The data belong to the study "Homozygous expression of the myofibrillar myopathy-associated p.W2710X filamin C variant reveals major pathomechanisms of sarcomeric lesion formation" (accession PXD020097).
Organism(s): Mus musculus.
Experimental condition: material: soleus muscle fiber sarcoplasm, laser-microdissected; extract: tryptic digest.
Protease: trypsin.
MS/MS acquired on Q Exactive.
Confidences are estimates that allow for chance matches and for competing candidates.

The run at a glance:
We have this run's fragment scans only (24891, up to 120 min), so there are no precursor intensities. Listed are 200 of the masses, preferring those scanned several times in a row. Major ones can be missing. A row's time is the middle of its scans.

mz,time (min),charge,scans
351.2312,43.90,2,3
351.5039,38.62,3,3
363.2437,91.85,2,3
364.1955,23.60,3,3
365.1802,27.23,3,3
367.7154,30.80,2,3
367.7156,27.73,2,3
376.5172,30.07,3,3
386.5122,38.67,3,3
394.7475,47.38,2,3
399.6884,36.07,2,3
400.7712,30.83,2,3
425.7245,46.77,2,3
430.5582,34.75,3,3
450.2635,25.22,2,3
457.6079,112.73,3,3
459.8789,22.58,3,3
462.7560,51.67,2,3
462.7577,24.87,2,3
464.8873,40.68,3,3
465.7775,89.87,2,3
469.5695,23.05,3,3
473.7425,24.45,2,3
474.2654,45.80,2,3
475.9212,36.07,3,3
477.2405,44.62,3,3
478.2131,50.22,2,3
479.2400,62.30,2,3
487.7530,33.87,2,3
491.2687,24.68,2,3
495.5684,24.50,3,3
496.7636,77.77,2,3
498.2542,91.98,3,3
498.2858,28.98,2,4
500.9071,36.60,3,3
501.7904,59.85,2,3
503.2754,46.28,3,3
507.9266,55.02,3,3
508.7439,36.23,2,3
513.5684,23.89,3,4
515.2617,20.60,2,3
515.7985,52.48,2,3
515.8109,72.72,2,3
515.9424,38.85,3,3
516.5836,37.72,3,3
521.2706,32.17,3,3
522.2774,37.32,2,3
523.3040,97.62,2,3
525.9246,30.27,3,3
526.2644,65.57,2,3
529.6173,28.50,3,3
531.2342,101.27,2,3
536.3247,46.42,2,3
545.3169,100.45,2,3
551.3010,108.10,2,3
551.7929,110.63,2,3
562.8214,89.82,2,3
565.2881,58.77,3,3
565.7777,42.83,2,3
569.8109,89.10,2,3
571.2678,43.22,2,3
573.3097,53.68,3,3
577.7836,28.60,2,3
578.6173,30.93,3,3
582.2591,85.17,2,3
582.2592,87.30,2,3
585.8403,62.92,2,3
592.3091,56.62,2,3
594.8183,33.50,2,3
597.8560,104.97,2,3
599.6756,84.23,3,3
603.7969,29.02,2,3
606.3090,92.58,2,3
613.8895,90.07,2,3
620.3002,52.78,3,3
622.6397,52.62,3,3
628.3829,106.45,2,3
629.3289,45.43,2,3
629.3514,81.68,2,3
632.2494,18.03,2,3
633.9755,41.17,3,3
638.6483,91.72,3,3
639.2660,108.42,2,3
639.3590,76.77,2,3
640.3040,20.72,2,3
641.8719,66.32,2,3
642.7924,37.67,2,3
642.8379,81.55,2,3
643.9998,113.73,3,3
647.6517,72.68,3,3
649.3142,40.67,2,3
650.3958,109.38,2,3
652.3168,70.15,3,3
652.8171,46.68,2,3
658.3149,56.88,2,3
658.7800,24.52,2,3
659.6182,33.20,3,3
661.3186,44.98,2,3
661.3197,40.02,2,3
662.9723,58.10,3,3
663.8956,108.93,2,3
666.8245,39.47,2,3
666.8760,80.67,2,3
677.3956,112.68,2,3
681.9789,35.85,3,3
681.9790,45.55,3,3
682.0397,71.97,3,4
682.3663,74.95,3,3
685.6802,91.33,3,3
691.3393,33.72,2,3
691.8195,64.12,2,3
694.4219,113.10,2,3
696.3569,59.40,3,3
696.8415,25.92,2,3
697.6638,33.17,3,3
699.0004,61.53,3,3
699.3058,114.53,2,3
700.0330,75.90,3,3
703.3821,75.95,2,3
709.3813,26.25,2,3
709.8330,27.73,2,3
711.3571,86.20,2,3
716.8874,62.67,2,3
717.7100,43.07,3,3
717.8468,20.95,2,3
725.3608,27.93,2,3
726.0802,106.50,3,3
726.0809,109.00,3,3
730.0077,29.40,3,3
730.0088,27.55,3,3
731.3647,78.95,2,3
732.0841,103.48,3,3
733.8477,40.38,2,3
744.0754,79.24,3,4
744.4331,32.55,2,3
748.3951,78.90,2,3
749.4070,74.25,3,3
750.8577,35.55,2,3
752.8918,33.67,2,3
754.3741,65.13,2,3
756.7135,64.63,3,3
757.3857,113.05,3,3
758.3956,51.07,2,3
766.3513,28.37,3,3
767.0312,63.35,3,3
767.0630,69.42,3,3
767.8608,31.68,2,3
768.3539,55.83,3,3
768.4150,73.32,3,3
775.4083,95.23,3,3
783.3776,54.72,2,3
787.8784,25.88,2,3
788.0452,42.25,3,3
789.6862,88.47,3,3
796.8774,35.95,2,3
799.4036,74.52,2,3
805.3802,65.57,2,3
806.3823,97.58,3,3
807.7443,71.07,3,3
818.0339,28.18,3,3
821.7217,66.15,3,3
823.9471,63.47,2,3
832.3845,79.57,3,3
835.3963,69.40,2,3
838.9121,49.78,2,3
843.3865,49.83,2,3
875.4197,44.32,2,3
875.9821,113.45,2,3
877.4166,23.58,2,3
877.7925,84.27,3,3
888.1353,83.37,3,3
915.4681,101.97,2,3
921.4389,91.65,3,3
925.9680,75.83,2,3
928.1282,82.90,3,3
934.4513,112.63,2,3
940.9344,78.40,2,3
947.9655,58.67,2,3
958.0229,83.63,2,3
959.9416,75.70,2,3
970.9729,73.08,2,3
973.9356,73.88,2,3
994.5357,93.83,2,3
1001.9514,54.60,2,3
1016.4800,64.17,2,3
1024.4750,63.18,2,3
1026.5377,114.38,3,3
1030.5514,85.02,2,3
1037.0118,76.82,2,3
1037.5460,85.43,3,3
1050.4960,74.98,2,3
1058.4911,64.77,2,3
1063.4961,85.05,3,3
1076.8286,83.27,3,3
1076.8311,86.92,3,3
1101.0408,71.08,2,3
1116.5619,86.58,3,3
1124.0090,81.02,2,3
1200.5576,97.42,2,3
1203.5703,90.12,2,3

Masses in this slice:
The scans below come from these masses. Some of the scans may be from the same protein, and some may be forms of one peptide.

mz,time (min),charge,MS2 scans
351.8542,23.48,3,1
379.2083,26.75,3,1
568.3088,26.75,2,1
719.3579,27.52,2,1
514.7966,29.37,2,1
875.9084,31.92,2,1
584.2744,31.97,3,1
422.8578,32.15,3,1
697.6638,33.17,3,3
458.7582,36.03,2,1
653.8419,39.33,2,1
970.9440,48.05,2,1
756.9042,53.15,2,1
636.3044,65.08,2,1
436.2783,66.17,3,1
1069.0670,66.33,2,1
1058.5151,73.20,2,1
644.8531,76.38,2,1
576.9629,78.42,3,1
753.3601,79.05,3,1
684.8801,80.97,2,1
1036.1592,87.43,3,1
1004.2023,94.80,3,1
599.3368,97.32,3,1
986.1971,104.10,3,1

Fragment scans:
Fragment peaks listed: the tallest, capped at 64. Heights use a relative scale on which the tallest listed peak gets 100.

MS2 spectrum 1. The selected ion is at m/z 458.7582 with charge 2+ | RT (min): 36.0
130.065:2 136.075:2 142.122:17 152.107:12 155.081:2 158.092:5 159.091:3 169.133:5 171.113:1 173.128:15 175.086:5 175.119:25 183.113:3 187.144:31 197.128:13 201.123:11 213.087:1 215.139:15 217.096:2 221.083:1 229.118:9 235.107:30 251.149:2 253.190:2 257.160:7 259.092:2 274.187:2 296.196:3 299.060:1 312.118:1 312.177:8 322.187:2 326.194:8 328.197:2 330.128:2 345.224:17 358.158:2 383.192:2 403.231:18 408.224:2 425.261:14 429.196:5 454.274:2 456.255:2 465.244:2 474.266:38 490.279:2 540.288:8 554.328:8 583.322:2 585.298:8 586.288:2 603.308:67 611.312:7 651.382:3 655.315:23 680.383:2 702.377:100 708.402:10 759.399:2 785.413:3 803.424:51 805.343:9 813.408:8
Assignments:
158.092,y1-NH3
171.113,int AV
173.128,int TV-CO
175.119,y1
183.113,int TV-H2O
187.144,a2
197.128,b2-H2O
201.123,int TV
215.139,b2
229.118,int VE
257.160,y2-NH3
259.092,int EE
274.187,y2
296.196,b3-H2O
312.118,int EEA-H2O
328.197,y3-NH3
330.128,int EEA
345.224,y3
358.158,int VEE
429.196,int VEEA
456.255,y4-H2O
474.266,y4
585.298,y5-H2O
586.288,y5-NH3
603.308,y5
702.377,y6
785.413,y7-H2O
803.424,y7
Peptide matches:
  LTVEEAVR (99%)

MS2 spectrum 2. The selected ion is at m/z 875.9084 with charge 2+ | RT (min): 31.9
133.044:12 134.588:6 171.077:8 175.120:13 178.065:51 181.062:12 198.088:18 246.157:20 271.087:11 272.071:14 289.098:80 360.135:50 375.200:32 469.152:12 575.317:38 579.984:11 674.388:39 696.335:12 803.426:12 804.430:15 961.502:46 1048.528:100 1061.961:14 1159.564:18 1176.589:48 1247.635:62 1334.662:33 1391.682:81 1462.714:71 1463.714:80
Assignments:
133.044,a1
175.120,y1
246.157,y2
271.087,b2-H2O
272.071,b2-NH3
289.098,b2
360.135,b3
375.200,y3
575.317,y5
674.388,y6
803.426,y7
961.502,y9
1048.528,y10
1159.564,y11-NH3
1176.589,y11
1247.635,y12
1334.662,y13
1391.682,y14
1462.714,y15
1463.714,y15 13C
Peptide matches:
  C(+57.02)QAGSAQSSAEVTVEAR (99%)

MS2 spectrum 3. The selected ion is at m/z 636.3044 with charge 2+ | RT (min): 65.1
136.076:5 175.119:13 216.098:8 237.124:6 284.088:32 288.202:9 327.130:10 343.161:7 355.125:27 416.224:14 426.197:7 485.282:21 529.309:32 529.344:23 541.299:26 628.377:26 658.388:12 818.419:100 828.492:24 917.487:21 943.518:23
Assignments:
175.119,y1
284.088,b3
288.202,y2
327.130,a4
343.161,int DGAV
355.125,b4
529.344,y4
658.388,y5
818.419,y6
917.487,y7
Peptide matches:
  (-17.03)-QDGAVC(+57.02)ELQIR (99%)

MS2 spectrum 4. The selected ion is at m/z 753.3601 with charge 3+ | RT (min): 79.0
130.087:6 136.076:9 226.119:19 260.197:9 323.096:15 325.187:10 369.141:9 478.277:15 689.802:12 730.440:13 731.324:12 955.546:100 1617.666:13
Assignments:
130.087,y1-NH3
226.119,int PQ
260.197,y2
325.187,int PQV
369.141,b3-H2O
478.277,y8²⁺
730.440,y6
955.546,y8
Peptide matches:
  EQEGTESDEGQLPQVLEELK (60%)

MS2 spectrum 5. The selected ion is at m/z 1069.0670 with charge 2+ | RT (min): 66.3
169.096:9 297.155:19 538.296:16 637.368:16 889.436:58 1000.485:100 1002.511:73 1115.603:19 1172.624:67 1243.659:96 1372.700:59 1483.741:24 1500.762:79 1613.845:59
Assignments:
169.096,int PA
297.155,int PAQ
538.296,int PAQQL
637.368,b6
889.436,y7
1002.511,y8
1115.603,y9
1172.624,y10
1243.659,y11
1372.700,y12
1483.741,y13-NH3
1500.762,y13
1613.845,y14
Peptide matches:
  VPAQQLQEAGILSQEELQR (90%)

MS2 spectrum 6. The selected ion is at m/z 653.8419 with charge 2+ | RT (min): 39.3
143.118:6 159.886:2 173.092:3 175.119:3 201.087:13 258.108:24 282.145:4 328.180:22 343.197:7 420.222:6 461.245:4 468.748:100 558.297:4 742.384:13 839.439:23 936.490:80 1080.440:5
Assignments:
173.092,a2
175.119,y1
201.087,b2
258.108,b3
282.145,int PPS
328.180,y7²⁺
420.222,y9²⁺
461.245,y5
468.748,y10²⁺
558.297,y6
742.384,y8
839.439,y9
936.490,y10
Peptide matches:
  AEGIPPSPPGAGTR (99%)

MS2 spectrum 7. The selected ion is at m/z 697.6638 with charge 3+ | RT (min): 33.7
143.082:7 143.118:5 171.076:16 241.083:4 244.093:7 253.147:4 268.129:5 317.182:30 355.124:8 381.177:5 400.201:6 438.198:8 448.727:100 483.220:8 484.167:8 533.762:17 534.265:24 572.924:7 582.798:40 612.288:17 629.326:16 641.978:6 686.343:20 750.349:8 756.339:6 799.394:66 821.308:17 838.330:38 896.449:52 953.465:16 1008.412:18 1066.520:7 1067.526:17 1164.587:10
Assignments: no assignments
Peptide matches: not identified

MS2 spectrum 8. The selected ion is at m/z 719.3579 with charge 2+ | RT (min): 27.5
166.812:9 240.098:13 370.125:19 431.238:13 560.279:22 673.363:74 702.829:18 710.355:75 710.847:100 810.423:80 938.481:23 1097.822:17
Assignments:
240.098,b2-H2O
370.125,b3-NH3
431.238,y3
560.279,y4
673.363,y5
710.355,prec-H2O²⁺
710.847,prec-NH3²⁺
810.423,y6
938.481,y7
Peptide matches:
  QEELQHLEQQR (99%)

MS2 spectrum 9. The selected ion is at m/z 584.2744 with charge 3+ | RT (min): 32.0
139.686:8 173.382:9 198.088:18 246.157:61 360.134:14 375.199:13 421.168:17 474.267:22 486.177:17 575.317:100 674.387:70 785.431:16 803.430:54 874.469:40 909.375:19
Same neutral mass as scan 2, in a different charge state and at about the same time. Shared peaks include that scan's b3, y2, y3, y5, y6 and y7.
Assignments:
246.157,y2
360.134,b3
375.199,y3
474.267,y4
486.177,b5-H2O
575.317,y5
674.387,y6
803.430,y7
874.469,y8
Peptide matches:
  C(+57.02)QAGSAQSSAEVTVEAR (99%)

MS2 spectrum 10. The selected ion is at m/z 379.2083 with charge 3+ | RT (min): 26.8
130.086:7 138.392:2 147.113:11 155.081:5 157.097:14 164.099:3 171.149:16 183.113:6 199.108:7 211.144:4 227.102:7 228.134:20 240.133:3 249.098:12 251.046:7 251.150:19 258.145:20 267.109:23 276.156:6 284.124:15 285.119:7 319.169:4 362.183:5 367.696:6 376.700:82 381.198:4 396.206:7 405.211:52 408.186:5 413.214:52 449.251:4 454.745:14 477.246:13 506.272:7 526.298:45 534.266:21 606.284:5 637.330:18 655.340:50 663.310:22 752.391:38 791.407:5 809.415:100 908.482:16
Assignments:
130.086,y1-NH3
147.113,y1
155.081,int GP
157.097,int GV
199.108,int PE-CO
227.102,int PE
228.134,b3
249.098,int HE-H2O
251.150,int LH
258.145,y2-H2O
267.109,int HE
276.156,y2
284.124,int GPE
319.169,y5-H2O²⁺
367.696,y6-H2O²⁺
376.700,y6²⁺
396.206,y7-H2O²⁺
405.211,y7²⁺
413.214,y3
454.745,y8²⁺
477.246,int PELH
526.298,y4
606.284,int PELHE
637.330,y5-H2O
655.340,y5
752.391,y6
791.407,y7-H2O
809.415,y7
908.482,y8
Peptide matches:
  AGVVGPELHEK (99%)

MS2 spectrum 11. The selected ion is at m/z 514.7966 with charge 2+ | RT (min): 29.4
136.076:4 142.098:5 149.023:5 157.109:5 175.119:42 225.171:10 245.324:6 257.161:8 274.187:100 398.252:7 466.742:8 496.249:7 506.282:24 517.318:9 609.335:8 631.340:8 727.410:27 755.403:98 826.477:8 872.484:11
Assignments:
157.109,y1-H2O
175.119,y1
257.161,y2-NH3
274.187,y2
398.252,b3
496.249,b4-NH3
506.282,prec-NH3²⁺
609.335,b5-NH3
631.340,y5
727.410,a6
755.403,b6
872.484,y7
Peptide matches:
  RLQDLEVR (99%)

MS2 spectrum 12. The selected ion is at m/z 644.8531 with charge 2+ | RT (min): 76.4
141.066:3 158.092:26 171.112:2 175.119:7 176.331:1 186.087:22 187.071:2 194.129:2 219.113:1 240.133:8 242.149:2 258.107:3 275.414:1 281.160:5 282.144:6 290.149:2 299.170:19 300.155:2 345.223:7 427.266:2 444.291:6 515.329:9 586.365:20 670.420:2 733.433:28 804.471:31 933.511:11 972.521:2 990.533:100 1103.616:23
Assignments:
158.092,a2
171.112,int IG
175.119,y1
186.087,b2
187.071,int GE
219.113,int AF
242.149,int AIG
258.107,int GEA
281.160,b3-H2O
282.144,b3-NH3
290.149,int AFA
299.170,b3
300.155,int IGE
345.223,y3
427.266,y4-NH3
444.291,y4
515.329,y5
586.365,y6
733.433,y7
804.471,y8
933.511,y9
972.521,y10-H2O
990.533,y10
1103.616,y11
Peptide matches:
  NAIGEAFAAVGLR (99%)

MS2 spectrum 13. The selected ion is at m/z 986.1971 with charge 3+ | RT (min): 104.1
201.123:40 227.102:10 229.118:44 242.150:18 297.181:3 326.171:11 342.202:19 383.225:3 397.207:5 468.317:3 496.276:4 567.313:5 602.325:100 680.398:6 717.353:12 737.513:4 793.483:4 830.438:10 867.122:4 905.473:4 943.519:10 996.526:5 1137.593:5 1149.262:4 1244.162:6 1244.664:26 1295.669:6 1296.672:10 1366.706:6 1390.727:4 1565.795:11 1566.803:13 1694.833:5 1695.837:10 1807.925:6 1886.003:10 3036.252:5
Assignments:
201.123,a2
227.102,int PE
229.118,b2
242.150,int LQ
326.171,int PEV
342.202,b3
397.207,int PEVA
496.276,int PEVAV
567.313,b5
602.325,y6
717.353,y7
830.438,y8
943.519,y9
996.526,y20²⁺
1137.593,y11
1244.162,y25²⁺
1295.669,y13
1366.706,y14
1565.795,y16
1566.803,y16 13C
1694.833,y17
1695.837,y17 13C
1807.925,y18
Peptide matches:
  DLLQPEVAVALLEAQAGTGHIIDPATSAR (99%)

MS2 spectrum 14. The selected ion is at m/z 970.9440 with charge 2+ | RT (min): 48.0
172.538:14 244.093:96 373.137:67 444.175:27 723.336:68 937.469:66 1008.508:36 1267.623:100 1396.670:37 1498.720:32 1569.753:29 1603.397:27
Assignments:
244.093,b2
373.137,b3
444.175,b4
723.336,y6
937.469,y8
1008.508,y9
1267.623,y12
1396.670,y13
Peptide matches:
  NEEATEGTTATLSC(+57.02)ELSK (90%)

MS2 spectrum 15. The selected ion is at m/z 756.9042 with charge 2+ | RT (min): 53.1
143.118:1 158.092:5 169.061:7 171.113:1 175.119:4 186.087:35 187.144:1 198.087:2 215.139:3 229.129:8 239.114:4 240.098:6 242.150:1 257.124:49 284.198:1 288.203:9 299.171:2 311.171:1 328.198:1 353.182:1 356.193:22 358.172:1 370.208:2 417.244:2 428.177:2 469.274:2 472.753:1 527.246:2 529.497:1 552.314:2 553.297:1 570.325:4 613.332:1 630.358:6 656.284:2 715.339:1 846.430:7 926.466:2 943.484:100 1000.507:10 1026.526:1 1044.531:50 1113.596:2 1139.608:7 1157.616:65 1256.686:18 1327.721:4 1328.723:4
Assignments:
143.118,int AV-CO
158.092,a2
169.061,b2-NH3
171.113,int AV
175.119,y1
186.087,b2
187.144,int LT-CO
215.139,int LT
229.129,a3
239.114,b3-H2O
240.098,b3-NH3
242.150,int AAV
257.124,b3
284.198,int AVL
288.203,y2
328.198,a4
356.193,b4
417.244,y3
428.177,int PSEN
469.274,b5
527.246,int PSENV
552.314,b6-H2O
553.297,b6-NH3
570.325,b6
613.332,y5-NH3
630.358,y5
656.284,int PSENVE
846.430,y7
926.466,y8-NH3
943.484,y8
1026.526,y9-H2O
1044.531,y9
1139.608,y10-H2O
1157.616,y10
1256.686,y11
1327.721,y12
1328.723,y12 13C
Peptide matches:
  NAAVLTPSENVEIR (99%)

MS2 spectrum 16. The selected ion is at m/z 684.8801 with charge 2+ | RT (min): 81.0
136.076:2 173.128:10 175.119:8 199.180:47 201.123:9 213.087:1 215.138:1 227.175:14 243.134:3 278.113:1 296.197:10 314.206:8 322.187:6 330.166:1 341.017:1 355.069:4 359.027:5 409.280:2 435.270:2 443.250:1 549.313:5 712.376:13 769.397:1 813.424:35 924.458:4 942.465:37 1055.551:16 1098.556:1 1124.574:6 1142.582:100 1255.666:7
Assignments:
136.076,imm. Y
173.128,int IS-CO
175.119,y1
199.180,a2
201.123,int IS
215.138,int LE-CO
227.175,b2
243.134,int LE
278.113,int YN
296.197,b3-H2O
314.206,b3
322.187,y2
330.166,int SLE
409.280,b4-H2O
435.270,y3
443.250,int ISLE
549.313,y4
712.376,y5
813.424,y6
924.458,y7-H2O
942.465,y7
1055.551,y8
1124.574,y9-H2O
1142.582,y9
1255.666,y10
Peptide matches:
  IISLETYNLFR (99%)

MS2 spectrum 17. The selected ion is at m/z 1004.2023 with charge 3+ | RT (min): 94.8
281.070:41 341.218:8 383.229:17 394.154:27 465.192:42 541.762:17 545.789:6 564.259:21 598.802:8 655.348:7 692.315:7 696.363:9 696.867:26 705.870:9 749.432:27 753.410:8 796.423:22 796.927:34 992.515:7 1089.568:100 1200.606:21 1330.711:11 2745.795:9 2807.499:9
Assignments:
281.070,b2
341.218,int GLVA
394.154,b3
465.192,b4
541.762,b10²⁺
564.259,b5
692.315,b6
696.363,b13-H2O²⁺
749.432,y7
796.423,b15-H2O²⁺
796.927,b15-H2O²⁺ 13C
992.515,y9
1089.568,y10
1200.606,y11-NH3
1330.711,y12
Peptide matches:
  C(+39.99)HLAVQGPVHILTLSALQPQDSGLVAFR (40%)

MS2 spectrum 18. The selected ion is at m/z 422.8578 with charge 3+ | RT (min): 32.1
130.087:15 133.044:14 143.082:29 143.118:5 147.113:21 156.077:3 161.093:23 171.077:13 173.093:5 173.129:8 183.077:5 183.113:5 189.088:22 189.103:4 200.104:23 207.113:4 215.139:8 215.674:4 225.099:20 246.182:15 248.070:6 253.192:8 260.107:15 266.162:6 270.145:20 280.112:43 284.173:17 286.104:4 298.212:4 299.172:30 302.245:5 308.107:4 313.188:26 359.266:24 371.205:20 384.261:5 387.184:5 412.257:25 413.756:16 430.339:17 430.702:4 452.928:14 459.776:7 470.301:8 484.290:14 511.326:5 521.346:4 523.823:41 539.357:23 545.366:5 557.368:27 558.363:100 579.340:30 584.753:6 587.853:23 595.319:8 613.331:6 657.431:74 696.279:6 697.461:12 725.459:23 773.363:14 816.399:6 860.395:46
Assignments:
130.087,y1-NH3
133.044,imm. C(cam)
147.113,y1
260.107,b2
266.162,y2-H2O
284.173,y2
371.205,y3
387.184,y6²⁺
430.702,y7²⁺
484.290,y4
595.319,y5-H2O
613.331,y5
773.363,y6
860.395,y7
Peptide matches:
  VC(+57.02)FSC(+57.02)ELSHK (99%)

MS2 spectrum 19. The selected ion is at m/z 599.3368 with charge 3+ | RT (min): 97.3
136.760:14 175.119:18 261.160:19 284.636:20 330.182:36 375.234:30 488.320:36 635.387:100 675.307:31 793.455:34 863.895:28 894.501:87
Assignments:
175.119,y1
261.160,int FL
330.182,b3-H2O
375.234,y3
488.320,y4
635.387,y5
793.455,y7
894.501,y8
Peptide matches:
  VTFLAGDVVTSAFLTVR (90%)

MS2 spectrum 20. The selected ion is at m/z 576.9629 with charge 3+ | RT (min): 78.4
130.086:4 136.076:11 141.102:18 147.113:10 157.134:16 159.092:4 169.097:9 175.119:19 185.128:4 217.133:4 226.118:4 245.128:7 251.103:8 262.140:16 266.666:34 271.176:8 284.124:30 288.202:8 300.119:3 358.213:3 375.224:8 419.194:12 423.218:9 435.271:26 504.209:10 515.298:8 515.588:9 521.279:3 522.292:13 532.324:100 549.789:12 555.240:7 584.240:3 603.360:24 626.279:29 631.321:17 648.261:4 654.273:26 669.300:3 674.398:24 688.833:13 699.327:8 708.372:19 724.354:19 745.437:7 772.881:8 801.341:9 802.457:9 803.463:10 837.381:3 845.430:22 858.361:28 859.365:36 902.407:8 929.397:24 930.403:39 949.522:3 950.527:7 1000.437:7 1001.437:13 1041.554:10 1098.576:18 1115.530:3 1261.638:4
Assignments:
130.086,y1-NH3
136.076,imm. Y
147.113,y1
157.134,a2
159.092,imm. W
185.128,b2
262.140,y2
284.124,int PAD
375.224,y3
423.218,y6²⁺
504.209,int PADYG
515.588,y13³⁺
521.279,y8²⁺
522.292,y4
549.789,y9²⁺
688.833,y11²⁺
708.372,y5
724.354,y12²⁺
772.881,y13²⁺
845.430,y6
1041.554,y8
1098.576,y9
1261.638,y10
Peptide matches:
  IAPADYGPVHWFLDK (99%)

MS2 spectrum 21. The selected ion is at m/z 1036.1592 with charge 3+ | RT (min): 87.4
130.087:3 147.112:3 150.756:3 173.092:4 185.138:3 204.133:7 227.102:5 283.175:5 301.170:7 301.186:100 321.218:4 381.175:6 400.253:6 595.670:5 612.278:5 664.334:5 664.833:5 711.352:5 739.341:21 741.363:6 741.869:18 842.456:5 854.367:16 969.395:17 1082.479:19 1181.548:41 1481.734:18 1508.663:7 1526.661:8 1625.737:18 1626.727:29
Assignments:
130.087,y1-NH3
147.112,y1
173.092,a2
204.133,y2
227.102,int PE
283.175,y3-H2O
301.186,y3
381.175,int PGPE
400.253,y4
664.334,y12²⁺
664.833,y12²⁺ 13C
741.363,y14²⁺
842.456,y8
1481.734,y14
1508.663,b13-H2O
1526.661,b13
1625.737,b14
1626.727,b14 13C
Peptide matches:
  EASTGQWQLC(+57.02)HDLVPGPEC(+57.02)VVDDLVPGK (90%)

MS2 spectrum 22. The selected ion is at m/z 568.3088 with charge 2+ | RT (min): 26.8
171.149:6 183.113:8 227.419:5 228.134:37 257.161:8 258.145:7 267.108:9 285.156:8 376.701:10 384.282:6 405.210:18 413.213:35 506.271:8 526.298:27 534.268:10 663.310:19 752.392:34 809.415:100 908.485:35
Same neutral mass as scan 10, in a different charge state and at about the same time. The peaks in common include scan 10's b3, y3, y4, y6, y6²⁺, y7, y7²⁺ and y8.
Assignments:
228.134,b3
258.145,y2-H2O
267.108,int HE
376.701,y6²⁺
405.210,y7²⁺
413.213,y3
526.298,y4
752.392,y6
809.415,y7
908.485,y8
Peptide matches:
  AGVVGPELHEK (99%)

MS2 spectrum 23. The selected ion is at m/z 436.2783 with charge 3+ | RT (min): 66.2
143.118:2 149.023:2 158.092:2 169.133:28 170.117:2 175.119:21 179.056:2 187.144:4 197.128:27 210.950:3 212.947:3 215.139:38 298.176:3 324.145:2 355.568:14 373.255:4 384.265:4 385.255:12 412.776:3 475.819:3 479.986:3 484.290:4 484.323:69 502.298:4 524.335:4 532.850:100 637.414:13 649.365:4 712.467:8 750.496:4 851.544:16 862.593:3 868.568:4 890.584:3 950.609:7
Assignments:
158.092,y1-NH3
169.133,int PV-CO
175.119,y1
197.128,int PV
215.139,a2
298.176,int PVT
355.568,y9³⁺
384.265,y6²⁺
385.255,y3
484.323,y8²⁺
532.850,y9²⁺
637.414,y5-NH3
750.496,y6-NH3
851.544,y7-NH3
868.568,y7
950.609,y8-NH3
Peptide matches:
  ELPVTLLRPLR (99%)

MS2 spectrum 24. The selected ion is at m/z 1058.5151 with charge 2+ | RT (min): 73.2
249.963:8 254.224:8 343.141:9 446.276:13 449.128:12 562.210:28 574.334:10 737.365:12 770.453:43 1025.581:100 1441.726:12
Assignments:
446.276,y3
449.128,int C(+57.02)C(+57.02)Q
562.210,b4
574.334,y4
770.453,y6
1025.581,y9
1441.726,y13
Peptide matches:
  LC(+57.02)C(+57.02)QLSEAEPGTPVQWLK (90%)

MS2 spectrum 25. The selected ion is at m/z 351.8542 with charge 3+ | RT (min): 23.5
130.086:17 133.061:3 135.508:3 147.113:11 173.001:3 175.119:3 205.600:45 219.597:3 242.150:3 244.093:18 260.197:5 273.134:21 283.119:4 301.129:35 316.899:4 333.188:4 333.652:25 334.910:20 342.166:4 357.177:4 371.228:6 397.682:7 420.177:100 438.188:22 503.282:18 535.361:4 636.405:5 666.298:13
Assignments:
130.086,y1-NH3
147.113,y1
219.597,b3²⁺
242.150,int QL
244.093,int DQ
260.197,y2
273.134,a2
283.119,b2-H2O
301.129,b2
333.652,b5²⁺
357.177,int IDQ
371.228,y3-NH3
397.682,b6²⁺
420.177,b3-H2O
438.188,b3
503.282,y4
666.298,b5
Peptide matches:
  HYHIDQLK (99%)

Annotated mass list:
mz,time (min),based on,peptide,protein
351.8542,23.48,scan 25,HYHIDQLK,Obscn
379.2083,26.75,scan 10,AGVVGPELHEK,Plec
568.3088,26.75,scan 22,AGVVGPELHEK,Plec
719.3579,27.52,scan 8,QEELQHLEQQR,Plec
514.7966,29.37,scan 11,RLQDLEVR,Obscn
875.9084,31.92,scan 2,C(+57.02)QAGSAQSSAEVTVEAR,Obscn
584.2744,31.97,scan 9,C(+57.02)QAGSAQSSAEVTVEAR,Obscn
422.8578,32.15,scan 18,VC(+57.02)FSC(+57.02)ELSHK,Obscn
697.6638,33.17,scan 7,unknown,-
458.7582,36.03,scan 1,LTVEEAVR,Plec (or a close relative)
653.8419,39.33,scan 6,AEGIPPSPPGAGTR,Obscn
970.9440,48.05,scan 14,NEEATEGTTATLSC(+57.02)ELSK,Obscn
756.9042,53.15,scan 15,NAAVLTPSENVEIR,Obscn
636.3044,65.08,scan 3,(-17.03)-QDGAVC(+57.02)ELQIR,Obscn
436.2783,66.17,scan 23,ELPVTLLRPLR,Obscn
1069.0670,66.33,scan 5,VPAQQLQEAGILSQEELQR,Plec
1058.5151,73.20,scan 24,LC(+57.02)C(+57.02)QLSEAEPGTPVQWLK,Obscn
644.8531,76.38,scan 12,NAIGEAFAAVGLR,Obscn
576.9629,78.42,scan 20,IAPADYGPVHWFLDK,Obscn
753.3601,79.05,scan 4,EQEGTESDEGQLPQVLEELK (uncertain),"Obscn, if the peptide is right"
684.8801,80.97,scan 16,IISLETYNLFR,Plec
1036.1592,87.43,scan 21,EASTGQWQLC(+57.02)HDLVPGPEC(+57.02)VVDDLVPGK,Obscn
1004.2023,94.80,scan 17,C(+39.99)HLAVQGPVHILTLSALQPQDSGLVAFR (only a guess),"Obscn, if the peptide is right"
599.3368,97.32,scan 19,VTFLAGDVVTSAFLTVR,Obscn
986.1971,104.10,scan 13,DLLQPEVAVALLEAQAGTGHIIDPATSAR,Plec

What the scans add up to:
- Scans 1, 5, 8, 10, 13, 16 and 22: 6 peptides of Plectin (Plec, Q9QXS1). These scans cover residues 2715-2725, 2797-2815, 3191-3219, 3559-3569, 3801-3811 and 4129-4136 of its 4691 residues. 1 of the peptides could also come from a close relative.
- Scans 2, 3, 6, 9, 11, 12, 14, 15, 18, 19, 20, 21, 23, 24 and 25: 14 peptides of Obscurin (Obscn, A2AAJ9). These scans cover residues 85-97, 230-243, 336-343, 2456-2469, 2719-2729, 2972-2988, 3007-3016, 3460-3474, 3842-3852, 3890-3907, 5032-5049, 5358-5374, 5509-5536 and 5892-5899 of its 8886 residues. Scans 4 and 17 may belong here too.